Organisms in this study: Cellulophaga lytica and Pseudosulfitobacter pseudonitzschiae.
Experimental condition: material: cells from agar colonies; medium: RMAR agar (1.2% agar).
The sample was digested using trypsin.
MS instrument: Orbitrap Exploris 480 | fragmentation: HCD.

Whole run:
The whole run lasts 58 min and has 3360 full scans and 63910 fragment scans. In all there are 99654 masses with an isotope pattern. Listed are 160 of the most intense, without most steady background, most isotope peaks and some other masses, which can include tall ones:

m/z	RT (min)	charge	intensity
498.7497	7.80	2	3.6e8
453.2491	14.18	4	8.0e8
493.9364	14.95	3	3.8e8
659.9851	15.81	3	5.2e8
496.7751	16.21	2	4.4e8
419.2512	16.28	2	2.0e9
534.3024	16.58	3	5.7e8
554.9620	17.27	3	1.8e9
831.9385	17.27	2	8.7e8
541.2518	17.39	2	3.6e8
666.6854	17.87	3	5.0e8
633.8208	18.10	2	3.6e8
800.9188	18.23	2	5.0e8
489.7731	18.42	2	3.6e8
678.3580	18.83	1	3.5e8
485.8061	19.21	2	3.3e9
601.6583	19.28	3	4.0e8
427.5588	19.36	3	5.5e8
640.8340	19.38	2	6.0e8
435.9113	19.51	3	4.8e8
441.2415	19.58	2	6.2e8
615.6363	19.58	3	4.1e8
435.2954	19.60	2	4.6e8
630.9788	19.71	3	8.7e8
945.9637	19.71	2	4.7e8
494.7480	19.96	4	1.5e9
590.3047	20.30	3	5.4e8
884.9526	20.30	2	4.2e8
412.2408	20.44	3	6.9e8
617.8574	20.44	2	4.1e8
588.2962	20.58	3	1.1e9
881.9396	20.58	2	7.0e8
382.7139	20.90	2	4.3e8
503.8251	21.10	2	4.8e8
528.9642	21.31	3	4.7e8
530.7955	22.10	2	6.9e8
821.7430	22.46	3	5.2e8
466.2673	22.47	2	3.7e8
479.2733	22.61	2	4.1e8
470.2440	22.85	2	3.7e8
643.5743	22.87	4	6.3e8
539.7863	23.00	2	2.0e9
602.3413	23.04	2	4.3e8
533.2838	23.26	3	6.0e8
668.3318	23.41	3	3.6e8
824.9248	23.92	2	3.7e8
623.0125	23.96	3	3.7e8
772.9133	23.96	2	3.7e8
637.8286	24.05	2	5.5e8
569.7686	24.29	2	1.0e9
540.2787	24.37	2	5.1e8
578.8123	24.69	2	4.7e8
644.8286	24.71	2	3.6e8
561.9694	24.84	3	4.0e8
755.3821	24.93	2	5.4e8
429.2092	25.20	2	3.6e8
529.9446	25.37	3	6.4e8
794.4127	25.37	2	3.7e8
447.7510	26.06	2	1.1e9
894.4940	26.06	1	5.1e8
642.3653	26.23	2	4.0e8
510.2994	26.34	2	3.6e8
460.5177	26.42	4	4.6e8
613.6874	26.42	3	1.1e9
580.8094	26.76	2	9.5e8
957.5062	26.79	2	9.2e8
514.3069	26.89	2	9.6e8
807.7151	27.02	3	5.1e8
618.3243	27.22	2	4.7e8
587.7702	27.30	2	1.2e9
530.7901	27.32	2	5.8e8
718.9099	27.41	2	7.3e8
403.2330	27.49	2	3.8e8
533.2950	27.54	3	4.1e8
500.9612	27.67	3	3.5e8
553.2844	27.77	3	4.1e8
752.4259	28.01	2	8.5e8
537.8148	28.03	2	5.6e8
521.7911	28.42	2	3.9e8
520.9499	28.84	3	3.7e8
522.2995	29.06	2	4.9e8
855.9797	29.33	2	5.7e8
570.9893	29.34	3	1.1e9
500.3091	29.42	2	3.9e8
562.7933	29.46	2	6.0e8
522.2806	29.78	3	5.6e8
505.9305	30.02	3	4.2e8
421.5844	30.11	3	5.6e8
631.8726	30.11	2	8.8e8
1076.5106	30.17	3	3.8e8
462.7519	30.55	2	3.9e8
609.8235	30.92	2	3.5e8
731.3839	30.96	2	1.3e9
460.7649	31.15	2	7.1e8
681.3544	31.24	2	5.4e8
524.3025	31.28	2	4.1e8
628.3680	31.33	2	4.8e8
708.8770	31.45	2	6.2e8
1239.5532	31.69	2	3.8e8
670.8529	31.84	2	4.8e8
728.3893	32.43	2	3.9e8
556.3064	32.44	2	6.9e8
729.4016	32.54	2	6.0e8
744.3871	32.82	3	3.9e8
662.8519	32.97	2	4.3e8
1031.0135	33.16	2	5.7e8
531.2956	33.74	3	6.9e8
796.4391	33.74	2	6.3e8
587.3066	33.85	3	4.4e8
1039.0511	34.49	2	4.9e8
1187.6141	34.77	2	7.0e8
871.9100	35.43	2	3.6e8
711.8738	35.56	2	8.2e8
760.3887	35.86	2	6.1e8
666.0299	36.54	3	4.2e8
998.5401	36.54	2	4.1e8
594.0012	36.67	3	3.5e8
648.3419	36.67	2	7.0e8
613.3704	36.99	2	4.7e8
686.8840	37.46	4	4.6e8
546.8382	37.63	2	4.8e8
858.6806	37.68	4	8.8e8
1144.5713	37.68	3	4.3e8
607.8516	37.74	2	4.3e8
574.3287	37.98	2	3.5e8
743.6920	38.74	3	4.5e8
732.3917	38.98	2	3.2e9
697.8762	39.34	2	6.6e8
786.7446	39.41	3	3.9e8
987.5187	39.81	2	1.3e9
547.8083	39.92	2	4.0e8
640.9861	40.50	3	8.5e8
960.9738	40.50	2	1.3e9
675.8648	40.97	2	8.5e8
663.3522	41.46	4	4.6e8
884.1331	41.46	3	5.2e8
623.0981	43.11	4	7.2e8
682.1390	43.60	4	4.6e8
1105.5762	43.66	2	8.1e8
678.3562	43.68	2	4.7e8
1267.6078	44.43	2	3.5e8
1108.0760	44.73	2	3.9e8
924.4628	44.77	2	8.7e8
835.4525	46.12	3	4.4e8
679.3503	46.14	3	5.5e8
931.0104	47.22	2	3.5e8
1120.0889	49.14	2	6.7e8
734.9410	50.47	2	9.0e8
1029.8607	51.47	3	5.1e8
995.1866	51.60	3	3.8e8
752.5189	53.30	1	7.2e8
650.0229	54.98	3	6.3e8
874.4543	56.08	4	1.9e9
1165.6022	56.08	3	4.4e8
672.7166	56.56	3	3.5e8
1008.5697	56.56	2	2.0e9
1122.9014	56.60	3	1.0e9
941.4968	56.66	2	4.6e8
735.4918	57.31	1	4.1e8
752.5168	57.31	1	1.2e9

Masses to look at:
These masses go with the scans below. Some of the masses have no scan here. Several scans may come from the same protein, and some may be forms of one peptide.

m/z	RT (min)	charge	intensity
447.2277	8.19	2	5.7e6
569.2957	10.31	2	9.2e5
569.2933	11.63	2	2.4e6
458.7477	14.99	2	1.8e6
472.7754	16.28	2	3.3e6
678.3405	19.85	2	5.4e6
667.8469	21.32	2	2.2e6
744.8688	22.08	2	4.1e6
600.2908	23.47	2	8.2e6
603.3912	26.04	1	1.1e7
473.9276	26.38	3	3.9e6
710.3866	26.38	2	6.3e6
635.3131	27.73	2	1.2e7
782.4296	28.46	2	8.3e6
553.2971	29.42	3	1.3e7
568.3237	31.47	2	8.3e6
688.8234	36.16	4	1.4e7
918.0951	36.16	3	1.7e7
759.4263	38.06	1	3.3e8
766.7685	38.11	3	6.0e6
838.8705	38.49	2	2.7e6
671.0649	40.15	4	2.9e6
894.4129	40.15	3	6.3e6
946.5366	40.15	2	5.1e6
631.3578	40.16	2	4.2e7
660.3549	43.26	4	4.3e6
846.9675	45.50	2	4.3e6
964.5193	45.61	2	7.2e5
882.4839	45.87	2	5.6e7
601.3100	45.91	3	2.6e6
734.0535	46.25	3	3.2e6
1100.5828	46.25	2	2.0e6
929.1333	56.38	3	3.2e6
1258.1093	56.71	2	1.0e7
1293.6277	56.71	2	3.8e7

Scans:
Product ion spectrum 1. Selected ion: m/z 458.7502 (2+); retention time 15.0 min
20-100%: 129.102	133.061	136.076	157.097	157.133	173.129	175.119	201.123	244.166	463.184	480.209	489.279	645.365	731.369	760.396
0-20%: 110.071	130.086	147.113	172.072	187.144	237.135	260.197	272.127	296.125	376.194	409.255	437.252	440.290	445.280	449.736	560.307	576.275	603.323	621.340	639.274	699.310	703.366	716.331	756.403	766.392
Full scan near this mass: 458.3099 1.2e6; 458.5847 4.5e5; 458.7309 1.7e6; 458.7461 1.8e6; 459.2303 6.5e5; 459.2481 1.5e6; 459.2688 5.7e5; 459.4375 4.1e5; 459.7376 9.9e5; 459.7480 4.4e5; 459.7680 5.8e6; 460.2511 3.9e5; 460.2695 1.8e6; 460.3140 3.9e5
Rank 1: GVDGVISNR
Reliability: very likely
Protein: Peptidase M28 (Celly_2538, F0RIL1)
Annotation: 175.119 (y1+ +R), 376.194 (y3+ +SN), 489.279 (y4+ +I), 645.365 (y6+ +GV), 760.396 (y7+ +D), 157.097 (b2+ +GV), 272.127 (b3+ +D), 129.102 (a2+), 449.736 (prec-H2O++)

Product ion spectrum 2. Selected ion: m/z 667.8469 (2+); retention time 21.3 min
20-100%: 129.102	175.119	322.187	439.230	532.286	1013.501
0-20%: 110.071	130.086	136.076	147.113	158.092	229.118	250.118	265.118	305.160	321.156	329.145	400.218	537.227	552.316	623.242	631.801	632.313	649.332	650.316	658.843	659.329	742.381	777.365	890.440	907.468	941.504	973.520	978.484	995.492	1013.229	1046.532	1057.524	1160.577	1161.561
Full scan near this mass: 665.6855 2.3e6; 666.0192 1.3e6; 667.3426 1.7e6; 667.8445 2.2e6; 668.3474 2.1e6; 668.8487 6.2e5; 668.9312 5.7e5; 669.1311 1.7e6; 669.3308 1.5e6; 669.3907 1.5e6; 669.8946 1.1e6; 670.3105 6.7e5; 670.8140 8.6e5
Rank 1: GVDGVISNRDFR
Reliability: near certain
Protein: Peptidase M28 (Celly_2538, F0RIL1)
Annotation: 175.119 (y1+ +R), 322.187 (y2+ +F), 907.468 (y7+), 532.286 (y9++ +GV), 329.145 (b4+), 742.381 (b8+), 1013.501 (b10+ +RD), 1160.577 (b11+ +F), 158.092 (y1-NH3+), 305.160 (y2-NH3+), 777.365 (y6-NH3+), 890.440 (y7-NH3+), 1046.532 (y9-NH3+), 1161.561 (y10-NH3+), 995.492 (b10-H2O+), 129.102 (a2+), 658.843 (prec-H2O++), 659.329 (prec-NH3++)

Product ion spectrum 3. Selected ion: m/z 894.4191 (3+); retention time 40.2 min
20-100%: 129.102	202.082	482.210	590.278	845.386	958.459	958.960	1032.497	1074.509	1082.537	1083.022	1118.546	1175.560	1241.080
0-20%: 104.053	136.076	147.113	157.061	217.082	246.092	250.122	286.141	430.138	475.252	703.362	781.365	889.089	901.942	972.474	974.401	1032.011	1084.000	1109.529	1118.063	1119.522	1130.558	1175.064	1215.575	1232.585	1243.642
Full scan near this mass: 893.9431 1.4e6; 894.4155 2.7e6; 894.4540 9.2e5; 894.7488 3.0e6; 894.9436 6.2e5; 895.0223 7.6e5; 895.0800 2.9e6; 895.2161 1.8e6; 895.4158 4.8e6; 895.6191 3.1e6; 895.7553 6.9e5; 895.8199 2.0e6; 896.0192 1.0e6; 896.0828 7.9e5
Rank 1: SNMNATFNLTDEKLKETFDTMCK
Reliability: very likely
Protein: Phosphoserine aminotransferase (serC, F0RCS5)
Annotation: 147.113 (y1+ +K), 250.122 (y2+ +C), 482.210 (y4+ +TM), 974.401 (y8+), 1215.575 (y10+ +LK), 958.459 (y16++), 1175.064 (y20++), 202.082 (b2+ +SN), 129.102 (y1-H2O+), 1109.529 (y19-NH3++), 430.138 (b4-NH3+), 781.365 (b14-H2O++), 104.053 (immonium M), 958.960 (y16++ isotope)

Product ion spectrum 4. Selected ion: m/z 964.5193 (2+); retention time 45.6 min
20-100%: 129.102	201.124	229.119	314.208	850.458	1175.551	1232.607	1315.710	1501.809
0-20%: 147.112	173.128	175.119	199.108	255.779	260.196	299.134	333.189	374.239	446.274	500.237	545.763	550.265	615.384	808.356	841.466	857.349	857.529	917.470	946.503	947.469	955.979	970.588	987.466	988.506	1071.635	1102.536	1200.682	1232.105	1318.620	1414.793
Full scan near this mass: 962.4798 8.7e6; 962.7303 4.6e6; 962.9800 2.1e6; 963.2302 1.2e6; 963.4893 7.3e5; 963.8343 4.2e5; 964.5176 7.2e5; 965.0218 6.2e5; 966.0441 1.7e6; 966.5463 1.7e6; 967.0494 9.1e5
Rank 1: not identified

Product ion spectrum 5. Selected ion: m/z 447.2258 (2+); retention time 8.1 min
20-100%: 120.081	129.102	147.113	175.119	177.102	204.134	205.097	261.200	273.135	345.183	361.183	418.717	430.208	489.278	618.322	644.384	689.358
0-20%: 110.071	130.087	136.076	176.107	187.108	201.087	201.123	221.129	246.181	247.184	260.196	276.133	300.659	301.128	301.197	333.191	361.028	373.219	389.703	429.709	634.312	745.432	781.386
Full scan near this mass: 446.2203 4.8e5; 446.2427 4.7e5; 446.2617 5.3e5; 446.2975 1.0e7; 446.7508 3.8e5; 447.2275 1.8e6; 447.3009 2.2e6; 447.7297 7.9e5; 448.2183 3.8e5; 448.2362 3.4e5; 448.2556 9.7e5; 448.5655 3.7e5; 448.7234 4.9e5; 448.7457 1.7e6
Rank 1: GFAEKADR
Reliability: very likely
Protein: Phosphoserine aminotransferase (serC, F0RCS5)
Annotation: 175.119 (y1+ +R), 361.183 (y3+ +AD), 489.278 (y4+ +K), 618.322 (y5+ +E), 689.358 (y6+ +A), 345.183 (y6++), 418.717 (y7++ +F), 205.097 (b2+ +GF), 276.133 (b3+ +A), 300.659 (y5-H2O++), 177.102 (a2+), 201.087 (AE internal), 120.081 (immonium F)

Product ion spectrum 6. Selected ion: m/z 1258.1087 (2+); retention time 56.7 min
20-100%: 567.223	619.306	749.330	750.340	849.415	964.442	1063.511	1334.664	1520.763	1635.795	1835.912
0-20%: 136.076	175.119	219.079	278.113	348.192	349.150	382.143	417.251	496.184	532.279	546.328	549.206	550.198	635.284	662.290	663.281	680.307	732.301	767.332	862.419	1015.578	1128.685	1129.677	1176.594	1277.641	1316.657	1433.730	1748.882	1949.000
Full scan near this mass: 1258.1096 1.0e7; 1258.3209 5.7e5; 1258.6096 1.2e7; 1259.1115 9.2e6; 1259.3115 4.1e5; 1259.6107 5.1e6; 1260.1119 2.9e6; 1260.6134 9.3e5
Rank 1: SMYNALSLDSVGTLVDVMSDLER
Reliability: near certain
Protein: Phosphoserine aminotransferase (serC, F0RCS5)
Annotation: 175.119 (y1+ +R), 619.306 (y5+), 750.340 (y6+ +M), 849.415 (y7+ +V), 964.442 (y8+ +D), 1063.511 (y9+ +V), 1176.594 (y10+ +L), 1277.641 (y11+ +T), 1334.664 (y12+ +G), 1433.730 (y13+ +V), 1520.763 (y14+ +S), 1635.795 (y15+ +D), 1748.882 (y16+ +L), 1835.912 (y17+ +S), 1949.000 (y18+ +L), 219.079 (b2+ +SM), 382.143 (b3+ +Y), 496.184 (b4+ +N), 567.223 (b5+ +A), 680.307 (b6+ +L), 1316.657 (y12-H2O+), 550.198 (b5-NH3+), 663.281 (b6-NH3+), 749.330 (b7-H2O+), 862.419 (b8-H2O+), 278.113 (YN internal), 349.150 (YNA internal), 136.076 (immonium Y)

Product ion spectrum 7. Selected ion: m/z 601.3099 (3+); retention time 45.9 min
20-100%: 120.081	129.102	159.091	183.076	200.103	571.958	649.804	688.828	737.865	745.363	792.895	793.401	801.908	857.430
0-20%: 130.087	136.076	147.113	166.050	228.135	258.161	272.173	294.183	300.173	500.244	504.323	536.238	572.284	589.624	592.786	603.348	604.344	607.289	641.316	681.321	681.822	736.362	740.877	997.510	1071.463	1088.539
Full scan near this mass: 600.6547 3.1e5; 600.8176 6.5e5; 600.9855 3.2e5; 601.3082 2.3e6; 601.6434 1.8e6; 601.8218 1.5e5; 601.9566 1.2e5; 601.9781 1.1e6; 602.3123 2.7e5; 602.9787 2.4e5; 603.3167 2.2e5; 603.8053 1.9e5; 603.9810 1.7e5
Rank 1: AQLLYSEIDLNPLFK with a potassium ion in place of a proton (+37.956 Da) (unlocalised)
Reliability: very likely
Protein: Phosphoserine aminotransferase (serC, F0RCS5)
Annotation: 147.113 (y1+ +K), 294.183 (y2+ +F), 504.323 (y4+ +PL), 997.510 (y8+), 607.289 (y10++ +SE), 688.828 (y11++ +Y), 745.363 (y12++ +L), 801.908 (y13++ +L), 200.103 (b2+ +AQ), 1071.463 (b9+), 129.102 (y1-H2O+), 130.087 (y1-NH3+), 736.362 (y12-H2O++), 792.895 (y13-H2O++), 793.401 (y13-NH3++), 857.430 (y14-NH3++), 183.076 (b2-NH3+), 228.135 (LN internal), 120.081 (immonium F), 136.076 (immonium Y)

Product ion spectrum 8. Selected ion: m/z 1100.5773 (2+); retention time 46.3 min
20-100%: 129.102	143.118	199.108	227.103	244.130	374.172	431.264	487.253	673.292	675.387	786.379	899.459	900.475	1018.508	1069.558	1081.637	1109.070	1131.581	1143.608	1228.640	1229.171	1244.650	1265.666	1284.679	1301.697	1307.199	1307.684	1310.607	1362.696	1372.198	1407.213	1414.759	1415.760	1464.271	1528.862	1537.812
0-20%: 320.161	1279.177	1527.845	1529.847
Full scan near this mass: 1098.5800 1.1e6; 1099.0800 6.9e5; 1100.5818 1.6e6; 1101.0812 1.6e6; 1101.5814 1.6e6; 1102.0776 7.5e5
Rank 1: DKNWEIIGILNNDMIGNIK
Reliability: near certain
Protein: Peptidase M28 (Celly_2538, F0RIL1)
Annotation: 431.264 (y4+), 675.387 (y6+ +MI), 1018.508 (y9+ +NND), 1131.581 (y10+ +L), 1244.650 (y11+ +I), 1301.697 (y12+ +G), 1414.759 (y13+ +I), 1527.845 (y14+ +I), 244.130 (b2+ +DK), 673.292 (b5+ +NWE), 786.379 (b6+ +I), 899.459 (b7+ +I), 1069.558 (b9+ +GI), 129.102 (y1-H2O+), 1284.679 (y12-NH3+), 227.103 (b2-NH3+), 1415.760 (y13+ isotope)

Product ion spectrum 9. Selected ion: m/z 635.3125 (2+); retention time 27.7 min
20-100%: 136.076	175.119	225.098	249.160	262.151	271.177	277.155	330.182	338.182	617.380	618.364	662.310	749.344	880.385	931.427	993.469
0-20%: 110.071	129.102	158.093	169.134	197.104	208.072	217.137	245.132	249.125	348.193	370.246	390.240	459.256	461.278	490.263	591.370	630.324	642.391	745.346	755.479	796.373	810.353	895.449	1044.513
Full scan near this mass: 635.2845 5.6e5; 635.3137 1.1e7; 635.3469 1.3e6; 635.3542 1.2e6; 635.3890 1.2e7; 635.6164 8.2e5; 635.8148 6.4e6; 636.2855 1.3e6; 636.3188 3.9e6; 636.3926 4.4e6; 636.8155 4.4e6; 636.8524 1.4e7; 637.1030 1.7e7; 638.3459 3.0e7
Rank 1: YIIMSGDIDSR
Reliability: near certain
Protein: Peptidase M28 (Celly_2538, F0RIL1)
Annotation: 175.119 (y1+ +R), 262.151 (y2+ +S), 490.263 (y4+ +ID), 662.310 (y6+ +GD), 749.344 (y7+ +S), 880.385 (y8+ +M), 993.469 (y9+ +I), 277.155 (b2+ +YI), 390.240 (b3+ +I), 158.093 (y1-NH3+), 249.160 (a2+), 217.137 (IM-CO internal), 245.132 (IM internal), 136.076 (immonium Y)

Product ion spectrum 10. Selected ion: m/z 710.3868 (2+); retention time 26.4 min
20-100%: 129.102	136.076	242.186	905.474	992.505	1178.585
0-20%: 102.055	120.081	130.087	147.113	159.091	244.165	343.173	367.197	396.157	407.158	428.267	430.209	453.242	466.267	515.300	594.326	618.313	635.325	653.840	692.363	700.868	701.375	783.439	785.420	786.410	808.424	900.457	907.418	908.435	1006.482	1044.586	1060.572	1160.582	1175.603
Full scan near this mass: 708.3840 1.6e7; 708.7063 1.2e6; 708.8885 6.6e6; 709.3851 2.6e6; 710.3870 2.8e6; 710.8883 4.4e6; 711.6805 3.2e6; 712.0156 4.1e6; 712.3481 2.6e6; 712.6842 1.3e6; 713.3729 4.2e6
Rank 1: LKWSPVDGAVGYK
Reliability: near certain
Protein: Peptidase M28 (Celly_2538, F0RIL1)
Annotation: 147.113 (y1+ +K), 367.197 (y3+ +GY), 466.267 (y4+ +V), 594.326 (y6+ +GA), 808.424 (y8+ +VD), 905.474 (y9+ +P), 453.242 (y9++), 992.505 (y10+ +S), 1178.585 (y11+ +W), 653.840 (y12++ +K), 242.186 (b2+ +LK), 428.267 (b3+ +W), 515.300 (b4+ +S), 129.102 (y1-H2O+), 130.087 (y1-NH3+), 1160.582 (y11-H2O+), 701.375 (prec-H2O++), 136.076 (immonium Y), 159.091 (immonium W)

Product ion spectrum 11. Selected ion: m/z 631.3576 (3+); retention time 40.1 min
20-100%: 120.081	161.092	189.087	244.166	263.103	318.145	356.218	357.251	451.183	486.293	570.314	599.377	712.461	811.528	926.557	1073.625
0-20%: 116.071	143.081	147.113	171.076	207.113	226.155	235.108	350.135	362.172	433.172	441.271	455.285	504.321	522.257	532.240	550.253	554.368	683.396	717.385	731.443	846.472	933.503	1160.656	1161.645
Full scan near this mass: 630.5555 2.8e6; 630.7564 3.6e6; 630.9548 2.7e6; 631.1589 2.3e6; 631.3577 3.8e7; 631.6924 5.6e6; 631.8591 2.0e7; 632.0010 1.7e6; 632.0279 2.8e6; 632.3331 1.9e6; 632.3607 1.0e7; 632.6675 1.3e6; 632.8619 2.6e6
Rank 1: KAQLLYSEIDLNPLFK
Reliability: very likely
Protein: Phosphoserine aminotransferase (serC, F0RCS5)
Annotation: 147.113 (y1+ +K), 504.321 (y4+ +PLF), 731.443 (y6+ +LN), 846.472 (y7+ +D), 554.368 (b5+), 933.503 (b8+ +YSE), 717.385 (y12-H2O++), 120.081 (immonium F)
Probable co-eluting peptide: TSFDVLIEIPK, charge 2, m/z 631.36; its peaks: 189.087 (b2+), 244.166 (y2+), 357.251 (y3+), 451.183 (b4+), 486.293 (y4+), 550.253 (b5+), 599.377 (y5+), 712.461 (y6+), 811.528 (y7+), 926.557 (y8+), 1073.625 (y9+), 1160.656 (y10+)

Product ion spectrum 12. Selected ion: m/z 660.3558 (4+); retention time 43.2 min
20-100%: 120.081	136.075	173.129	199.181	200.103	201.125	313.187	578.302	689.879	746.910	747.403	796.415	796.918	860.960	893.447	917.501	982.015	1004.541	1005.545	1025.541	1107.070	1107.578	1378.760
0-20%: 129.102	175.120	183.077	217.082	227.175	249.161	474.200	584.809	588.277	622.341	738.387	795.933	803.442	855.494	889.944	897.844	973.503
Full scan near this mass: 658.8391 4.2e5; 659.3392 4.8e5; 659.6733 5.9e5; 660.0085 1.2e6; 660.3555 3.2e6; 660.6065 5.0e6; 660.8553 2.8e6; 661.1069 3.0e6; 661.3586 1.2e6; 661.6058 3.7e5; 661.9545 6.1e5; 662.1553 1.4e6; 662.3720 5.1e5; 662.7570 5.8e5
Compared with scan 7, the neutral mass is about 836.49 Da heavier. The peaks in common include scan 7's b2+. Moved by the same mass, divided by the ion's charge: that scan's y10++ to 1025.541 (y18++ here), y11++ to 1107.070 (y19++ here).
Rank 1: AQLLYSEIDLNPLFKGFAEKADR
Reliability: near certain
Protein: Phosphoserine aminotransferase (serC, F0RCS5)
Annotation: 175.120 (y1+ +R), 893.447 (y8+), 584.809 (y10++ +FK), 1378.760 (y12+ +PL), 689.879 (y12++), 746.910 (y13++ +N), 803.442 (y14++ +L), 860.960 (y15++ +D), 917.501 (y16++ +I), 982.015 (y17++ +E), 1025.541 (y18++ +S), 1107.070 (y19++ +Y), 738.387 (y19+++), 200.103 (b2+ +AQ), 313.187 (b3+ +L), 973.503 (y17-NH3++), 183.077 (b2-NH3+), 199.181 (LL-CO internal), 217.082 (SE internal), 227.175 (LL internal), 120.081 (immonium F), 136.075 (immonium Y), 1107.578 (y19++ isotope)

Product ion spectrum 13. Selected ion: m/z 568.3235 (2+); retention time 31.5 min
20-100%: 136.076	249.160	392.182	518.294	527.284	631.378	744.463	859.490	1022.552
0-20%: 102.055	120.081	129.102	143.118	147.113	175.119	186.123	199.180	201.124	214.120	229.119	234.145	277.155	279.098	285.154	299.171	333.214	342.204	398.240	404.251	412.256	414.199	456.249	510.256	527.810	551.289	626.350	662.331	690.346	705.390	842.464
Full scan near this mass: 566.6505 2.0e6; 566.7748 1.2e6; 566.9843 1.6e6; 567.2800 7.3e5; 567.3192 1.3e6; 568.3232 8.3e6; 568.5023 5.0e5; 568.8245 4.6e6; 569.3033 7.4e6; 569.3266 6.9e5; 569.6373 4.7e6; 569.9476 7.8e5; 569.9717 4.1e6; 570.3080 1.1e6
Rank 1: IYDIINAVSK
Reliability: near certain
Protein: Peptidase M28 (Celly_2538, F0RIL1)
Annotation: 147.113 (y1+ +K), 234.145 (y2+ +S), 333.214 (y3+ +V), 404.251 (y4+ +A), 518.294 (y5+ +N), 631.378 (y6+ +I), 744.463 (y7+ +I), 859.490 (y8+ +D), 1022.552 (y9+ +Y), 277.155 (b2+ +IY), 392.182 (b3+ +D), 129.102 (y1-H2O+), 842.464 (y8-NH3+), 249.160 (a2+), 201.124 (DI-CO internal), 229.119 (DI internal), 279.098 (YD internal), 285.154 (NAV internal), 299.171 (INA internal), 342.204 (DII internal), 398.240 (INAV internal), 412.256 (IINA internal), 136.076 (immonium Y)

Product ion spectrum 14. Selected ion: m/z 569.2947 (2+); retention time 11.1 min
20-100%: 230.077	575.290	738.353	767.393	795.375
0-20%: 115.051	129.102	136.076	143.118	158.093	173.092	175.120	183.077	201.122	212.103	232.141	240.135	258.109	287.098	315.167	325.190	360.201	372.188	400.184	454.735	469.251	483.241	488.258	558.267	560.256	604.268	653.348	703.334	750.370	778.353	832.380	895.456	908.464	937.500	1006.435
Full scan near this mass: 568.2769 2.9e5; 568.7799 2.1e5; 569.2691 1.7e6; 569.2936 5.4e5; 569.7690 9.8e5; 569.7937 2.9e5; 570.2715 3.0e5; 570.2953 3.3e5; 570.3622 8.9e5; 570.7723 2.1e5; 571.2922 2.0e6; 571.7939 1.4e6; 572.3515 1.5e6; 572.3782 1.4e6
Rank 1: EAGINGINGHR
Reliability: near certain
Protein: Phosphoserine aminotransferase (serC, F0RCS5)
Annotation: 175.120 (y1+ +R), 483.241 (y4+ +NGH), 653.348 (y6+ +GI), 767.393 (y7+ +N), 937.500 (y9+ +GI), 469.251 (y9++), 258.109 (b3+ +EAG), 158.093 (y1-NH3+), 750.370 (y7-NH3+), 183.077 (b2-H2O+), 173.092 (a2+)
Probable co-eluting peptide: GGDLGYSQQGR, charge 2, m/z 569.27; its peaks: 115.051 (b2+), 230.077 (b3+), 232.141 (y2+), 360.201 (y3+), 400.184 (b5+), 488.258 (y4+), 575.290 (y5+), 738.353 (y6+), 795.375 (y7+), 908.464 (y8+)

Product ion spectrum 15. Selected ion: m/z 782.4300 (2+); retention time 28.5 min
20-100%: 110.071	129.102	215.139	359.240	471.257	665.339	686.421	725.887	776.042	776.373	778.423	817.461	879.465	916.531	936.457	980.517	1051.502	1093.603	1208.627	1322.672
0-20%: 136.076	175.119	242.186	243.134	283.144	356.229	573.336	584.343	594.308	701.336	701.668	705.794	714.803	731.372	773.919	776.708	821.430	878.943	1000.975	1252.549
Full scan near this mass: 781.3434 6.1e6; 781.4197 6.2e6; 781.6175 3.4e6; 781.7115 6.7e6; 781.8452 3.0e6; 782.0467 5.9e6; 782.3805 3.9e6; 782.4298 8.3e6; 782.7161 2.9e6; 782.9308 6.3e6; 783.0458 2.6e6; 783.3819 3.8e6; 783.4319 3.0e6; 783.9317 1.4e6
Rank 1: IKNDITTLANFGTR
Reliability: near certain
Protein: Peptidase M28 (Celly_2538, F0RIL1)
Annotation: 175.119 (y1+ +R), 665.339 (y6+), 778.423 (y7+ +L), 879.465 (y8+ +T), 980.517 (y9+ +T), 1093.603 (y10+ +I), 1208.627 (y11+ +D), 1322.672 (y12+ +N), 725.887 (y13++ +K), 242.186 (b2+ +IK), 356.229 (b3+ +N), 471.257 (b4+ +D), 584.343 (b5+ +I), 773.919 (prec-NH3++), 215.139 (IT internal)
Probable co-eluting peptide: ELTEDDKENSEHVMLVDLAR, charge 3, m/z 781.71; its peaks: 243.134 (b2+), 359.240 (y3+), 573.336 (y5+), 686.421 (y6+), 817.461 (y7+), 916.531 (y8+)

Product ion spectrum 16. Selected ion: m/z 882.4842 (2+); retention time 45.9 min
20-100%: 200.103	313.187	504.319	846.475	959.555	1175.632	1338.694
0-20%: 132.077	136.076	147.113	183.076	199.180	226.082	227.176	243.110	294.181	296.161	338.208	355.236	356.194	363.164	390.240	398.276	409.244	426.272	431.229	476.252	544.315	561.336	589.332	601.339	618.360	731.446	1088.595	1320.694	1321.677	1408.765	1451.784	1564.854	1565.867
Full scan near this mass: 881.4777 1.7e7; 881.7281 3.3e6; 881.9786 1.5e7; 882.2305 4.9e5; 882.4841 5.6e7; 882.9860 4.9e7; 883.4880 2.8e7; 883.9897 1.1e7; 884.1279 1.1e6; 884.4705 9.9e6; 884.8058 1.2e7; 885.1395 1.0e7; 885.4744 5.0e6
Against scan 7, this peptide measures about 37.95 Da lighter. Recurring here: that scan's b2+, y1+, y2+ and y4+. Shifted by that mass: scan 7's y8+ to 959.555.
Rank 1: AQLLYSEIDLNPLFK
Reliability: near certain
Protein: Phosphoserine aminotransferase (serC, F0RCS5)
Annotation: 147.113 (y1+ +K), 294.181 (y2+ +F), 504.319 (y4+ +PL), 618.360 (y5+ +N), 731.446 (y6+ +L), 846.475 (y7+ +D), 959.555 (y8+ +I), 1088.595 (y9+ +E), 1175.632 (y10+ +S), 1338.694 (y11+ +Y), 1451.784 (y12+ +L), 1564.854 (y13+ +L), 200.103 (b2+ +AQ), 313.187 (b3+ +L), 426.272 (b4+ +L), 589.332 (b5+ +Y), 390.240 (y3-NH3+), 601.339 (y5-NH3+), 1320.694 (y11-H2O+), 1321.677 (y11-NH3+), 183.076 (b2-NH3+), 296.161 (b3-NH3+), 409.244 (b4-NH3+), 398.276 (a4+), 561.336 (a5+), 199.180 (LL-CO internal), 227.176 (LL internal), 355.236 (QLL internal), 136.076 (immonium Y), 1565.867 (y13+ isotope)

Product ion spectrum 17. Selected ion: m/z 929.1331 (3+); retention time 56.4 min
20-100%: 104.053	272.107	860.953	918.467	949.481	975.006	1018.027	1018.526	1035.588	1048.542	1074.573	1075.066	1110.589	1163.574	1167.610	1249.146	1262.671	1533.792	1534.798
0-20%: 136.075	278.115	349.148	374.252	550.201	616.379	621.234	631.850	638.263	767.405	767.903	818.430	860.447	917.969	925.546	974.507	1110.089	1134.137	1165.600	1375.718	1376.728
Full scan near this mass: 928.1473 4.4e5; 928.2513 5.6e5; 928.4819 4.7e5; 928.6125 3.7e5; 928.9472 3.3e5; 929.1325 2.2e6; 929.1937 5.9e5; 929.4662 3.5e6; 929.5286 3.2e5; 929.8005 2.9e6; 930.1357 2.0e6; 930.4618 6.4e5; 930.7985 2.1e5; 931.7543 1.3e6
Rank 1: ASMYNALSLDSVGTLVDVMSDLERKA
Reliability: near certain
Protein: Phosphoserine aminotransferase (serC, F0RCS5)
Annotation: 374.252 (y3+ +RKA), 616.379 (y5+ +LE), 818.430 (y7+ +SD), 949.481 (y8+ +M), 1048.542 (y9+ +V), 1163.574 (y10+ +D), 1375.718 (y12+ +LV), 1533.792 (y14+ +GT), 767.405 (y14++), 860.447 (y16++ +SV), 917.969 (y17++ +D), 974.507 (y18++ +L), 1018.027 (y19++ +S), 1074.573 (y20++ +L), 1110.089 (y21++ +A), 638.263 (b6+), 272.107 (b3-H2O+), 550.201 (b5-NH3+), 621.234 (b6-NH3+), 278.115 (YN internal), 104.053 (immonium M), 136.075 (immonium Y), 767.903 (y14++ isotope), 860.953 (y16++ isotope), 918.467 (y17++ isotope), 975.006 (y18++ isotope), 1075.066 (y20++ isotope), 1376.728 (y12+ isotope), 1534.798 (y14+ isotope)

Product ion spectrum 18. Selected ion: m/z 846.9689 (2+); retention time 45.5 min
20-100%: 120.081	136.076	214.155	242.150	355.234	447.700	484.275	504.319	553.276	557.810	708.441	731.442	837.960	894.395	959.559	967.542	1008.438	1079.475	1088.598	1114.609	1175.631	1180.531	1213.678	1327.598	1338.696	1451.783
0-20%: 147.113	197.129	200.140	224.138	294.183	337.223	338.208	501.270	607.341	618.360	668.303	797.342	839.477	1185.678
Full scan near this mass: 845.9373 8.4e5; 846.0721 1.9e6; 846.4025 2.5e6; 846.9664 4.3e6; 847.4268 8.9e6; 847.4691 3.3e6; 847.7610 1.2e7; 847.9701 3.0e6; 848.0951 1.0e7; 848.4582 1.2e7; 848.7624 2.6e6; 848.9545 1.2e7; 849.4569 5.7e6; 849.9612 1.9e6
Compared with scan 16, this peptide measures about 71.03 Da lighter. Recurring here: that scan's y4+, y5+, y6+, y8+, y9+, y10+, y11+ and y12+. Moved by the same mass: that scan's b3+ to 242.150 (b2+ here), b4+ to 355.234 (b3+ here).
Rank 1: QLLYSEIDLNPLFK
Reliability: near certain
Protein: Phosphoserine aminotransferase (serC, F0RCS5)
Annotation: 147.113 (y1+ +K), 294.183 (y2+ +F), 504.319 (y4+ +PL), 618.360 (y5+ +N), 731.442 (y6+ +L), 959.559 (y8+ +ID), 1088.598 (y9+ +E), 1175.631 (y10+ +S), 1338.696 (y11+ +Y), 1451.783 (y12+ +L), 242.150 (b2+ +QL), 355.234 (b3+ +L), 224.138 (b2-H2O+), 337.223 (b3-H2O+), 338.208 (b3-NH3+), 501.270 (b4-NH3+), 214.155 (a2+), 837.960 (prec-H2O++), 120.081 (immonium F), 136.076 (immonium Y)

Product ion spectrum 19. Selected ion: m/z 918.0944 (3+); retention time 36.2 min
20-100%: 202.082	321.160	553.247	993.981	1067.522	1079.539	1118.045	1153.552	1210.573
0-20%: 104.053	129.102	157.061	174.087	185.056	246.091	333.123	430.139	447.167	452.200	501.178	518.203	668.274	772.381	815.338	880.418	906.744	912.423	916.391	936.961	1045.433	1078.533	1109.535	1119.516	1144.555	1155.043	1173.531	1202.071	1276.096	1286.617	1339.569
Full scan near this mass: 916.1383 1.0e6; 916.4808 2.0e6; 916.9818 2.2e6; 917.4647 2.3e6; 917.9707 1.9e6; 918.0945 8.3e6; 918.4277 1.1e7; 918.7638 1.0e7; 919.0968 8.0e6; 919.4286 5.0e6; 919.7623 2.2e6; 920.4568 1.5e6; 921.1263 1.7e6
Relative to scan 3, the neutral mass is about 71.03 Da heavier. Recurring here: scan 3's b2+. Shifted by that mass, divided by the ion's charge: scan 3's y4+ to 553.247, y8+ to 1045.433, y10+ to 1286.617, y16++ to 993.981, y20++ to 1210.573.
Rank 1: SNMNATFNLTDEKLKETFDTMC[+71.0371]K
Reliability: very likely
Protein: Phosphoserine aminotransferase (serC, F0RCS5)
Annotation: 321.160 (y2+ +C[+71.0371]K), 452.200 (y3+ +M), 553.247 (y4+ +T), 668.274 (y5+ +D), 815.338 (y6+ +F), 916.391 (y7+ +T), 1045.433 (y8+ +E), 1173.531 (y9+ +K), 1286.617 (y10+ +L), 772.381 (y12++ +EK), 880.418 (y14++ +TD), 936.961 (y15++ +L), 993.981 (y16++ +N), 1067.522 (y17++ +F), 1118.045 (y18++ +T), 1153.552 (y19++ +A), 1210.573 (y20++ +N), 1276.096 (y21++ +M), 202.082 (b2+ +SN), 333.123 (b3+ +M), 447.167 (b4+ +N), 518.203 (b5+ +A), 129.102 (y1-H2O+), 1109.535 (y18-NH3++), 1144.555 (y19-H2O++), 1202.071 (y20-NH3++), 185.056 (b2-NH3+), 430.139 (b4-NH3+), 501.178 (b5-NH3+), 174.087 (a2+), 912.423 (prec-NH3+++), 246.091 (NM internal), 104.053 (immonium M)

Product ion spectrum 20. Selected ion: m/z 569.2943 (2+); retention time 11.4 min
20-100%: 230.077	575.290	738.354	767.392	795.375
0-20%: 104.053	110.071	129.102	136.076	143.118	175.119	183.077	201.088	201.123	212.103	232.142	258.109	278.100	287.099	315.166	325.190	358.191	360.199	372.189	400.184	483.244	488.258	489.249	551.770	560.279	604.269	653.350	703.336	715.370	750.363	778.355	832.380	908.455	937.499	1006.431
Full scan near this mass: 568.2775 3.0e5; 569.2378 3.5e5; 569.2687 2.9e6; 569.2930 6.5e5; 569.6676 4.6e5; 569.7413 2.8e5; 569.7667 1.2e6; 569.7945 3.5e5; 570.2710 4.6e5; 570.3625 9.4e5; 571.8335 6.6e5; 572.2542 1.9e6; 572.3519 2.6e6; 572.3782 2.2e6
The same precursor as scan 14 and at about the same time. Recurring here: that scan's b3+, y1+, y4+, y6+, y7+ and y9+.
Rank 1: EAGINGINGHR
Reliability: near certain
Protein: Phosphoserine aminotransferase (serC, F0RCS5)
Annotation: 175.119 (y1+ +R), 483.244 (y4+ +NGH), 653.350 (y6+ +GI), 767.392 (y7+ +N), 937.499 (y9+ +GI), 201.088 (b2+ +EA), 258.109 (b3+ +G), 750.363 (y7-NH3+), 183.077 (b2-H2O+), 110.071 (immonium H)
Probable co-eluting peptide: GGDLGYSQQGR, charge 2, m/z 569.27; its peaks: 230.077 (b3+), 232.142 (y2+), 360.199 (y3+), 400.184 (b5+), 488.258 (y4+), 575.290 (y5+), 738.354 (y6+), 795.375 (y7+)

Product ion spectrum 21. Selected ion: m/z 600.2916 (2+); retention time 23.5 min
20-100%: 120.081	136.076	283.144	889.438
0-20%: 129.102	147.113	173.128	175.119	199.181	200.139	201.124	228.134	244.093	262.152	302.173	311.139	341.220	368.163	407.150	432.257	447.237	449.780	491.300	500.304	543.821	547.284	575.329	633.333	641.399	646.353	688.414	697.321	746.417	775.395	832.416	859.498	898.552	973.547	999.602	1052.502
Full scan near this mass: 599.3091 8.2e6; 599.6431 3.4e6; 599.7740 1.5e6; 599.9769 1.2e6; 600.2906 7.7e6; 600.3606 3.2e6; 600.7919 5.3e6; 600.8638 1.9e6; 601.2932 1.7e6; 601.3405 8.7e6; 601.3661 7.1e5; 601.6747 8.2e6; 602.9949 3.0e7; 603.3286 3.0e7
Rank 1: FYGGEVDGISR
Reliability: near certain
Protein: Peptidase M28 (Celly_2538, F0RIL1)
Annotation: 175.119 (y1+ +R), 262.152 (y2+ +S), 432.257 (y4+ +GI), 547.284 (y5+ +D), 646.353 (y6+ +V), 775.395 (y7+ +E), 832.416 (y8+ +G), 889.438 (y9+ +G), 1052.502 (y10+ +Y), 311.139 (b2+ +FY), 368.163 (b3+ +G), 283.144 (a2+), 173.128 (IS-CO internal), 201.124 (IS internal), 244.093 (GGE internal), 120.081 (immonium F), 136.076 (immonium Y)

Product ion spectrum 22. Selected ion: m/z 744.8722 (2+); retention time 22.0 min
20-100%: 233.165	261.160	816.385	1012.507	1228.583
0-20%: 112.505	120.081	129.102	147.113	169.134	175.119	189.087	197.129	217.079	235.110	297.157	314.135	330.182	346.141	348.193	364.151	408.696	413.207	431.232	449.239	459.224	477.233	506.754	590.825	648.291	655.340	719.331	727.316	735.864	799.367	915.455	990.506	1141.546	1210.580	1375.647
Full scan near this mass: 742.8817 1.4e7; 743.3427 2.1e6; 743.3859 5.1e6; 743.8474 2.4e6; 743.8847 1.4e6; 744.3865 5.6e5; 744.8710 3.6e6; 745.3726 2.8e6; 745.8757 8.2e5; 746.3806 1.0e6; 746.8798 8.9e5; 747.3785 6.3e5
Rank 1: IFSEPVPANETER
Reliability: near certain
Protein: Peptidase M28 (Celly_2538, F0RIL1)
Annotation: 175.119 (y1+ +R), 648.291 (y5+), 719.331 (y6+ +A), 816.385 (y7+ +P), 408.696 (y7++), 915.455 (y8+ +V), 1012.507 (y9+ +P), 506.754 (y9++), 1141.546 (y10+ +E), 1228.583 (y11+ +S), 1375.647 (y12+ +F), 261.160 (b2+ +IF), 348.193 (b3+ +S), 477.233 (b4+ +E), 799.367 (y7-NH3+), 1210.580 (y11-H2O+), 330.182 (b3-H2O+), 459.224 (b4-H2O+), 655.340 (b6-H2O+), 233.165 (a2+), 449.239 (a4+), 735.864 (prec-H2O++), 169.134 (PV-CO internal), 197.129 (PV internal), 235.110 (FS internal), 314.135 (SEP internal), 346.141 (FSE-H2O internal), 364.151 (FSE internal), 120.081 (immonium F)

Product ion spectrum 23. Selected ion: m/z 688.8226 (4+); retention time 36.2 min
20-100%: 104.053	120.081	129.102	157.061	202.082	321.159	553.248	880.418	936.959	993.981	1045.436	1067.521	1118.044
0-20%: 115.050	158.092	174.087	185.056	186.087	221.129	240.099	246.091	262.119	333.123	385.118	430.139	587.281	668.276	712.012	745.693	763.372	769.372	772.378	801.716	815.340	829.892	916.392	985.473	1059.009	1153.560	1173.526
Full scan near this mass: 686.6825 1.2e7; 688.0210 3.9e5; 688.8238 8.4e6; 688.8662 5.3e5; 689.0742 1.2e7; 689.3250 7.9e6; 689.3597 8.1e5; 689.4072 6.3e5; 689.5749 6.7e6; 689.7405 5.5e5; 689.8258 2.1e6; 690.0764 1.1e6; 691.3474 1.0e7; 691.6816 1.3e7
Same neutral mass as scan 19, in a different charge state and at about the same time. The peaks in common include that scan's y9+, y12++, y14++, y15++, y16++, y17++, y18++ and y19++.
Rank 1: SNMNATFNLTDEKLKETFDTMC[+71.0371]K
Reliability: very likely
Protein: Phosphoserine aminotransferase (serC, F0RCS5)
Annotation: 321.159 (y2+ +C[+71.0371]K), 553.248 (y4+ +TM), 668.276 (y5+ +D), 815.340 (y6+ +F), 916.392 (y7+ +T), 1045.436 (y8+ +E), 1173.526 (y9+ +K), 772.378 (y12++ +EKL), 829.892 (y13++ +D), 880.418 (y14++ +T), 587.281 (y14+++), 936.959 (y15++ +L), 993.981 (y16++ +N), 1067.521 (y17++ +F), 712.012 (y17+++), 1118.044 (y18++ +T), 745.693 (y18+++), 1153.560 (y19++ +A), 769.372 (y19+++), 202.082 (b2+ +SN), 333.123 (b3+ +M), 129.102 (y1-H2O+), 763.372 (y12-H2O++), 985.473 (y16-NH3++), 1059.009 (y17-NH3++), 185.056 (b2-NH3+), 430.139 (b4-NH3+), 174.087 (a2+), 158.092 (NA-CO internal), 186.087 (NA internal), 246.091 (NM internal), 262.119 (FN internal), 104.053 (immonium M), 120.081 (immonium F)

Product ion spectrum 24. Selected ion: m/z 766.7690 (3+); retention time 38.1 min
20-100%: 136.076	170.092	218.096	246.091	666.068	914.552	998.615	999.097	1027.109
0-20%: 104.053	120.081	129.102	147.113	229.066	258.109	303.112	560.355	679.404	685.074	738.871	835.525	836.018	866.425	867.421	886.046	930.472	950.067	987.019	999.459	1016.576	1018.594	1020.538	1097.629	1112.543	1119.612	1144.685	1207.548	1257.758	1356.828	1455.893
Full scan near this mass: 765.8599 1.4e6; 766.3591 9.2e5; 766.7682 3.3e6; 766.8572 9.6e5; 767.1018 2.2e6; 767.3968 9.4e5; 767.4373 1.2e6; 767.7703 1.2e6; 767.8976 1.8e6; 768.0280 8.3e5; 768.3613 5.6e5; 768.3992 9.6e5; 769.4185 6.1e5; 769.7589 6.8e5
Rank 1: NMGPAGTTLVVIKEDVLGKVTR
Reliability: near certain
Protein: Phosphoserine aminotransferase (serC, F0RCS5)
Annotation: 560.355 (y5+), 1016.576 (y9+), 1144.685 (y10+ +K), 1257.758 (y11+ +I), 1356.828 (y12+ +V), 1455.893 (y13+ +V), 835.525 (y15++ +TL), 886.046 (y16++ +T), 914.552 (y17++ +G), 950.067 (y18++ +A), 666.068 (y19+++ +P), 1027.109 (y20++ +G), 685.074 (y20+++), 246.091 (b2+ +NM), 303.112 (b3+ +G), 1018.594 (y20-NH3++), 229.066 (b2-NH3+), 218.096 (a2+), 104.053 (immonium M)

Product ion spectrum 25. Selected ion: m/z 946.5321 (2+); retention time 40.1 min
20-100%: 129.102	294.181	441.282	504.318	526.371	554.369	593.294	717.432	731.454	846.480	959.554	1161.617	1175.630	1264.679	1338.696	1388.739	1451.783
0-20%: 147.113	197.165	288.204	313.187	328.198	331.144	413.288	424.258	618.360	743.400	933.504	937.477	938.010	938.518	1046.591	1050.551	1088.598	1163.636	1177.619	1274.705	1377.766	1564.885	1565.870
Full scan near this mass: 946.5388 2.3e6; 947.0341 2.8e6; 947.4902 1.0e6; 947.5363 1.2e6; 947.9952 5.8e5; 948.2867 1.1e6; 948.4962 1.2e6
The same neutral mass as scan 11, in a different charge state and at about the same time. Shared peaks include scan 11's b5+, b8+, y1+, y4+, y6+ and y7+.
Rank 1: KAQLLYSEIDLNPLFK
Reliability: near certain
Protein: Phosphoserine aminotransferase (serC, F0RCS5)
Annotation: 147.113 (y1+ +K), 294.181 (y2+ +F), 504.318 (y4+ +PL), 618.360 (y5+ +N), 731.454 (y6+ +L), 846.480 (y7+ +D), 959.554 (y8+ +I), 1088.598 (y9+ +E), 1175.630 (y10+ +S), 1338.696 (y11+ +Y), 1451.783 (y12+ +L), 328.198 (b3+ +KAQ), 441.282 (b4+ +L), 554.369 (b5+ +L), 717.432 (b6+ +Y), 933.504 (b8+ +SE), 1046.591 (b9+ +I), 1161.617 (b10+ +D), 1274.705 (b11+ +L), 1388.739 (b12+ +N), 743.400 (b13++ +P), 129.102 (y1-H2O+), 424.258 (b4-NH3+), 413.288 (a4+), 526.371 (a5+), 938.010 (prec-NH3++), 313.187 (AQL internal), 938.518 (prec-NH3++ isotope)
Probable co-eluting peptide: MAQWLTLITKDPYDAK, charge 2, m/z 947.49; its peaks: 331.144 (b3+), 593.294 (y5+), 1050.551 (y9+), 1163.636 (y10+), 1264.679 (y11+), 1377.766 (y12+)

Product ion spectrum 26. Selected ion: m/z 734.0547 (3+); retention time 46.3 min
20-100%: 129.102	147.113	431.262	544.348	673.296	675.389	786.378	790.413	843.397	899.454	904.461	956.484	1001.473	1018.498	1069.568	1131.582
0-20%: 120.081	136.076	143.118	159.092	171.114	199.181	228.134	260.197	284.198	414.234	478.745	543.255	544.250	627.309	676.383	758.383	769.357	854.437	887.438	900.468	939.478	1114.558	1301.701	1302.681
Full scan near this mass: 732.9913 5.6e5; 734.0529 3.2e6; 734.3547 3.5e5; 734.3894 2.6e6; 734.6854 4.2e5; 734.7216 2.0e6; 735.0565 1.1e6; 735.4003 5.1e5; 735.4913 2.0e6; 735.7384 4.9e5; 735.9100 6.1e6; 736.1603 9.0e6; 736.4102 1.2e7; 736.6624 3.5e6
Same neutral mass as scan 8, in a different charge state and at about the same time. Shared peaks include scan 8's b5+, b6+, b9+, y4+, y6+, y9+ and y10+.
Rank 1: DKNWEIIGILNNDMIGNIK
Reliability: near certain
Protein: Peptidase M28 (Celly_2538, F0RIL1)
Annotation: 147.113 (y1+ +K), 260.197 (y2+ +I), 431.262 (y4+ +GN), 544.348 (y5+ +I), 675.389 (y6+ +M), 790.413 (y7+ +D), 904.461 (y8+ +N), 1018.498 (y9+ +N), 1131.582 (y10+ +L), 544.250 (b4+), 673.296 (b5+ +E), 786.378 (b6+ +I), 956.484 (b8+ +IG), 478.745 (b8++), 1069.568 (b9+ +I), 129.102 (y1-H2O+), 414.234 (y4-NH3+), 887.438 (y8-NH3+), 1001.473 (y9-NH3+), 1114.558 (y10-NH3+), 769.357 (b6-NH3+), 758.383 (a6+), 143.118 (IG-CO internal), 171.114 (IG internal), 228.134 (LN internal), 284.198 (IIG internal), 543.255 (NWEI internal), 159.092 (immonium W)

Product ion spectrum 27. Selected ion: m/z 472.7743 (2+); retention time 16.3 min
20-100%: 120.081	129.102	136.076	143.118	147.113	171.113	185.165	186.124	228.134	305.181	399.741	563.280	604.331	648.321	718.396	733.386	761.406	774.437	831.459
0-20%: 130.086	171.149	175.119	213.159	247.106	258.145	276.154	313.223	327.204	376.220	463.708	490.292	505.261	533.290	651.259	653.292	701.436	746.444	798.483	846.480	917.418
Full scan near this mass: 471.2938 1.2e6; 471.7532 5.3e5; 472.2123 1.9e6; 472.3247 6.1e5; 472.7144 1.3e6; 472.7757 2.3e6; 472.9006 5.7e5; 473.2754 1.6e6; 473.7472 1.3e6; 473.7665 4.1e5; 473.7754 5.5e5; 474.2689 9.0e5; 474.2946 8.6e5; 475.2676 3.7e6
Rank 1: IGGIVEASAK
Reliability: near certain
Protein: Peptidase M28 (Celly_2538, F0RIL1)
Annotation: 147.113 (y1+ +K), 305.181 (y3+ +SA), 376.220 (y4+ +A), 505.261 (y5+ +E), 604.331 (y6+ +V), 774.437 (y8+ +GI), 831.459 (y9+ +G), 171.113 (b2+ +IG), 228.134 (b3+ +G), 129.102 (y1-H2O+), 130.086 (y1-NH3+), 143.118 (a2+), 327.204 (GGIV internal)

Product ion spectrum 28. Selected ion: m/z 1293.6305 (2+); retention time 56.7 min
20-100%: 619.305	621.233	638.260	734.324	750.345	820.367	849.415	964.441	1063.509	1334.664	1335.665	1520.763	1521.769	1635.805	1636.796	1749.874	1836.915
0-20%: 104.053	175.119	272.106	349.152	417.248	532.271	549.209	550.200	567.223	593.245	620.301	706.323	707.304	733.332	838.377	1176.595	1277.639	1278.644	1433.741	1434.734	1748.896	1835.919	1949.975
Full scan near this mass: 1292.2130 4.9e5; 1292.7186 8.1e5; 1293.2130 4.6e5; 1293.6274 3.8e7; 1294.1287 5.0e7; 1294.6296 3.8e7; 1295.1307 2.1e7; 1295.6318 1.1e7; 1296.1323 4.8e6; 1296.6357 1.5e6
Relative to scan 6, the neutral mass is about 71.04 Da heavier. The two peak together, so the shorter may have broken off the longer in the ion source. Recurring here: scan 6's y9+, y10+, y11+, y12+, y13+, y14+, y15+ and y17+. Shifted by that mass: scan 6's b4+ to 567.223 (b5+ here), b5+ to 638.260 (b6+ here).
Rank 1: ASMYNALSLDSVGTLVDVMSDLER
Reliability: near certain
Protein: Phosphoserine aminotransferase (serC, F0RCS5)
Annotation: 175.119 (y1+ +R), 417.248 (y3+ +LE), 532.271 (y4+ +D), 619.305 (y5+ +S), 750.345 (y6+ +M), 849.415 (y7+ +V), 964.441 (y8+ +D), 1063.509 (y9+ +V), 1176.595 (y10+ +L), 1277.639 (y11+ +T), 1334.664 (y12+ +G), 1433.741 (y13+ +V), 1520.763 (y14+ +S), 1635.805 (y15+ +D), 1835.919 (y17+ +SL), 567.223 (b5+), 638.260 (b6+ +A), 838.377 (b8+ +LS), 1836.915 (b18+), 272.106 (b3-H2O+), 549.209 (b5-H2O+), 550.200 (b5-NH3+), 621.233 (b6-NH3+), 733.332 (b7-H2O+), 734.324 (b7-NH3+), 820.367 (b8-H2O+), 349.152 (YNA internal), 104.053 (immonium M), 1278.644 (y11+ isotope), 1335.665 (y12+ isotope), 1434.734 (y13+ isotope), 1521.769 (y14+ isotope), 1636.796 (y15+ isotope)

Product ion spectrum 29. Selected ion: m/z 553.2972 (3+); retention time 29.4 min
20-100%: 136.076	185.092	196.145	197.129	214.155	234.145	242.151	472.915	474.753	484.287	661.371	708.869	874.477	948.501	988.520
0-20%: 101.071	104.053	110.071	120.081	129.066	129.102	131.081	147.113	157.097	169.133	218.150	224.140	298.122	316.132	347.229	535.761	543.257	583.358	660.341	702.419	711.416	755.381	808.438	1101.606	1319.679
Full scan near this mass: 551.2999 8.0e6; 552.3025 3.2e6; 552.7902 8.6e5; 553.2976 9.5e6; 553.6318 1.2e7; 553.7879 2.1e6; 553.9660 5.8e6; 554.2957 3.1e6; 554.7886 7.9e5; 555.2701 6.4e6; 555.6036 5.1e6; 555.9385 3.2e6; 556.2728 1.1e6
Rank 1: QIPSMLNYQVHISK
Reliability: near certain
Protein: Phosphoserine aminotransferase (serC, F0RCS5)
Annotation: 147.113 (y1+ +K), 234.145 (y2+ +S), 347.229 (y3+ +I), 484.287 (y4+ +H), 583.358 (y5+ +V), 711.416 (y6+ +Q), 874.477 (y7+ +Y), 988.520 (y8+ +N), 1101.606 (y9+ +L), 1319.679 (y11+ +SM), 660.341 (y11++), 708.869 (y12++ +P), 472.915 (y12+++), 242.151 (b2+ +QI), 129.102 (y1-H2O+), 224.140 (b2-H2O+), 101.071 (a1+), 214.155 (a2+), 157.097 (PS-CO internal), 185.092 (PS internal), 298.122 (PSM-H2O internal), 316.132 (PSM internal), 543.257 (PSMLN internal), 104.053 (immonium M), 110.071 (immonium H), 136.076 (immonium Y)

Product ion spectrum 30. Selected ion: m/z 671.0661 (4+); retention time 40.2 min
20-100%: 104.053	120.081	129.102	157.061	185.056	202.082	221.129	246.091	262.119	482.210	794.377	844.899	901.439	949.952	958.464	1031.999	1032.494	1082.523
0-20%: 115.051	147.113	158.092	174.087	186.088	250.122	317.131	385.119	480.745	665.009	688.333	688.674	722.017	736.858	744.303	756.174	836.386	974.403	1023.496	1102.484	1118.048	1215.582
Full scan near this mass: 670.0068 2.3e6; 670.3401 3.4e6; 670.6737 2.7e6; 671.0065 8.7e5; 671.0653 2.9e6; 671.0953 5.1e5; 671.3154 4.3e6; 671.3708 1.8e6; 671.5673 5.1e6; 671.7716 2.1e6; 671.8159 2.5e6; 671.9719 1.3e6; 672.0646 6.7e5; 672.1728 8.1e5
Same neutral mass as scan 3, at another charge and at about the same time. The peaks in common include scan 3's b2+, y1+, y2+, y4+, y8+, y10+ and y16++.
Rank 1: SNMNATFNLTDEKLKETFDTMCK
Reliability: very likely
Protein: Phosphoserine aminotransferase (serC, F0RCS5)
Annotation: 147.113 (y1+ +K), 250.122 (y2+ +C), 482.210 (y4+ +TM), 744.303 (y6+ +FD), 974.403 (y8+ +ET), 1102.484 (y9+ +K), 1215.582 (y10+ +L), 736.858 (y12++ +EK), 794.377 (y13++ +D), 844.899 (y14++ +T), 901.439 (y15++ +L), 958.464 (y16++ +N), 1031.999 (y17++ +F), 688.333 (y17+++), 1082.523 (y18++ +T), 722.017 (y18+++), 1118.048 (y19++ +A), 202.082 (b2+ +SN), 129.102 (y1-H2O+), 836.386 (y14-NH3++), 949.952 (y16-NH3++), 1023.496 (y17-NH3++), 185.056 (b2-NH3+), 174.087 (a2+), 158.092 (NA-CO internal), 186.088 (NA internal), 246.091 (NM internal), 262.119 (FN internal), 317.131 (MNA internal), 104.053 (immonium M), 120.081 (immonium F), 1032.494 (y17++ isotope)

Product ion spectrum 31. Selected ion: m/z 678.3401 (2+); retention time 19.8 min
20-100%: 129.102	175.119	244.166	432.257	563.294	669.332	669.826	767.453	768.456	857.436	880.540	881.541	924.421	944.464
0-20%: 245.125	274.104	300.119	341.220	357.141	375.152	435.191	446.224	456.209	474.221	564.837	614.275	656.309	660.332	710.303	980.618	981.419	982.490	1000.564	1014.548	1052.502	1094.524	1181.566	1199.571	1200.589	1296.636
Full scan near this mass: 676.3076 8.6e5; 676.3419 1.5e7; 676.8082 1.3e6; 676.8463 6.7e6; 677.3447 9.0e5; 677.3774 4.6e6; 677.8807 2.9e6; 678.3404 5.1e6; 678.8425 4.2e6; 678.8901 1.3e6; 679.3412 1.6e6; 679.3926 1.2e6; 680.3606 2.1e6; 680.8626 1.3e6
Relative to scan 21, this peptide measures about 156.10 Da heavier. Shared peaks include that scan's y1+, y4+ and y10+.
Rank 1: RFYGGEVDGISR
Reliability: very likely
Protein: Peptidase M28 (Celly_2538, F0RIL1)
Annotation: 175.119 (y1+ +R), 432.257 (y4+ +GIS), 1052.502 (y10+), 1199.571 (y11+ +F), 924.421 (b8+), 1094.524 (b10+ +GI), 1181.566 (b11+ +S), 245.125 (y2-NH3+), 669.332 (prec-H2O++), 669.826 (prec-NH3++)
Probable co-eluting peptide: TGDTVLGNVRPPK, charge 2, m/z 677.38; its peaks: 244.166 (y2+), 274.104 (b3+), 341.220 (y3+), 375.152 (b4+), 474.221 (b5+), 767.453 (y7+), 857.436 (b9+), 880.540 (y8+)

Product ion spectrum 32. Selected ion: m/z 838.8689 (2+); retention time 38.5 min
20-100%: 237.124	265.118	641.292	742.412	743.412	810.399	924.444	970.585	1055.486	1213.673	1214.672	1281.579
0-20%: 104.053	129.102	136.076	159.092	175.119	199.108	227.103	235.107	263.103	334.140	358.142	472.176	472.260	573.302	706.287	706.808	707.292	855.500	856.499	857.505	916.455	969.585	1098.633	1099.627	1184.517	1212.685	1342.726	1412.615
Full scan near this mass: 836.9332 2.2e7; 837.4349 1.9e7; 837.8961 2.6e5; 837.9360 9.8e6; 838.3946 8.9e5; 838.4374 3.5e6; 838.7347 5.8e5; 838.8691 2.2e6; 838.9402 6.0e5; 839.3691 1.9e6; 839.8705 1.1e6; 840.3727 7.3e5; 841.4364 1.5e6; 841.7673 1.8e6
Rank 1: TYMPEMNPMMIYR
Reliability: near certain
Protein: Peptidase M28 (Celly_2538, F0RIL1)
Annotation: 175.119 (y1+ +R), 810.399 (y6+), 924.444 (y7+ +N), 1055.486 (y8+ +M), 1184.517 (y9+ +E), 1281.579 (y10+ +P), 641.292 (y10++), 1412.615 (y11+ +M), 706.808 (y11++), 265.118 (b2+ +TY), 237.124 (a2+), 199.108 (PE-CO internal), 227.103 (PE internal), 358.142 (MPE internal), 104.053 (immonium M), 136.076 (immonium Y)

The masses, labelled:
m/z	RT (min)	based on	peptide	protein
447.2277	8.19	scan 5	GFAEKADR	serC
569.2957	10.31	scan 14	EAGINGINGHR	serC
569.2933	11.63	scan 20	EAGINGINGHR	serC
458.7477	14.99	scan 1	GVDGVISNR	Peptidase M28 (F0RIL1)
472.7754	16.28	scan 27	IGGIVEASAK	Peptidase M28 (F0RIL1)
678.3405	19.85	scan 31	RFYGGEVDGISR	Peptidase M28 (F0RIL1)
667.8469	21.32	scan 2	GVDGVISNRDFR	Peptidase M28 (F0RIL1)
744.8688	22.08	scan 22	IFSEPVPANETER	Peptidase M28 (F0RIL1)
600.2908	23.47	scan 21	FYGGEVDGISR	Peptidase M28 (F0RIL1)
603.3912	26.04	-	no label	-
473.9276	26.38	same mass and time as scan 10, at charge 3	LKWSPVDGAVGYK	Peptidase M28 (F0RIL1)
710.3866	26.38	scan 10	LKWSPVDGAVGYK	Peptidase M28 (F0RIL1)
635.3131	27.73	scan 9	YIIMSGDIDSR	Peptidase M28 (F0RIL1)
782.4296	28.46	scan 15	IKNDITTLANFGTR	Peptidase M28 (F0RIL1)
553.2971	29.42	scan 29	QIPSMLNYQVHISK	serC
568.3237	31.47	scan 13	IYDIINAVSK	Peptidase M28 (F0RIL1)
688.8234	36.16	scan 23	SNMNATFNLTDEKLKETFDTMC[+71.0371]K	serC
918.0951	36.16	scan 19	SNMNATFNLTDEKLKETFDTMC[+71.0371]K	serC
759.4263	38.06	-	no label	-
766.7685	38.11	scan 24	NMGPAGTTLVVIKEDVLGKVTR	serC
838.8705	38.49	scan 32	TYMPEMNPMMIYR	Peptidase M28 (F0RIL1)
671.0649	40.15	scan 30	SNMNATFNLTDEKLKETFDTMCK	serC
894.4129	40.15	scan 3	SNMNATFNLTDEKLKETFDTMCK	serC
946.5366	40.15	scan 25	KAQLLYSEIDLNPLFK	serC
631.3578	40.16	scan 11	KAQLLYSEIDLNPLFK	serC
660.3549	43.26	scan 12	AQLLYSEIDLNPLFKGFAEKADR	serC
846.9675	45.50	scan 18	QLLYSEIDLNPLFK	serC
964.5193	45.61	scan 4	no label	-
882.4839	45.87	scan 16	AQLLYSEIDLNPLFK	serC
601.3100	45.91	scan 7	AQLLYSEIDLNPLFK plus a potassium ion in place of a proton (+37.956 Da), site not determined	serC
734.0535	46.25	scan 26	DKNWEIIGILNNDMIGNIK	Peptidase M28 (F0RIL1)
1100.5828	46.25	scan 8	DKNWEIIGILNNDMIGNIK	Peptidase M28 (F0RIL1)
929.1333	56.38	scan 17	ASMYNALSLDSVGTLVDVMSDLERKA	serC
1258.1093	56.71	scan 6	SMYNALSLDSVGTLVDVMSDLER	serC
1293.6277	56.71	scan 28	ASMYNALSLDSVGTLVDVMSDLER	serC

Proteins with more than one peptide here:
- Scans 1, 2, 8, 9, 10, 13, 15, 21, 22, 26, 27, 31 and 32: 12 peptides of Peptidase M28 (Celly_2538, F0RIL1). These scans cover residues 26-35, 38-51, 125-135, 199-242, 248-259, 271-283 and 366-388 of its 445 residues.
- Scans 3, 5, 6, 7, 11, 12, 14, 16, 17, 18, 19, 20, 23, 24, 25, 28, 29 and 30: 12 peptides of Phosphoserine aminotransferase (serC, F0RCS5). These scans cover residues 192-227, 265-322 and 329-354 of its 354 residues.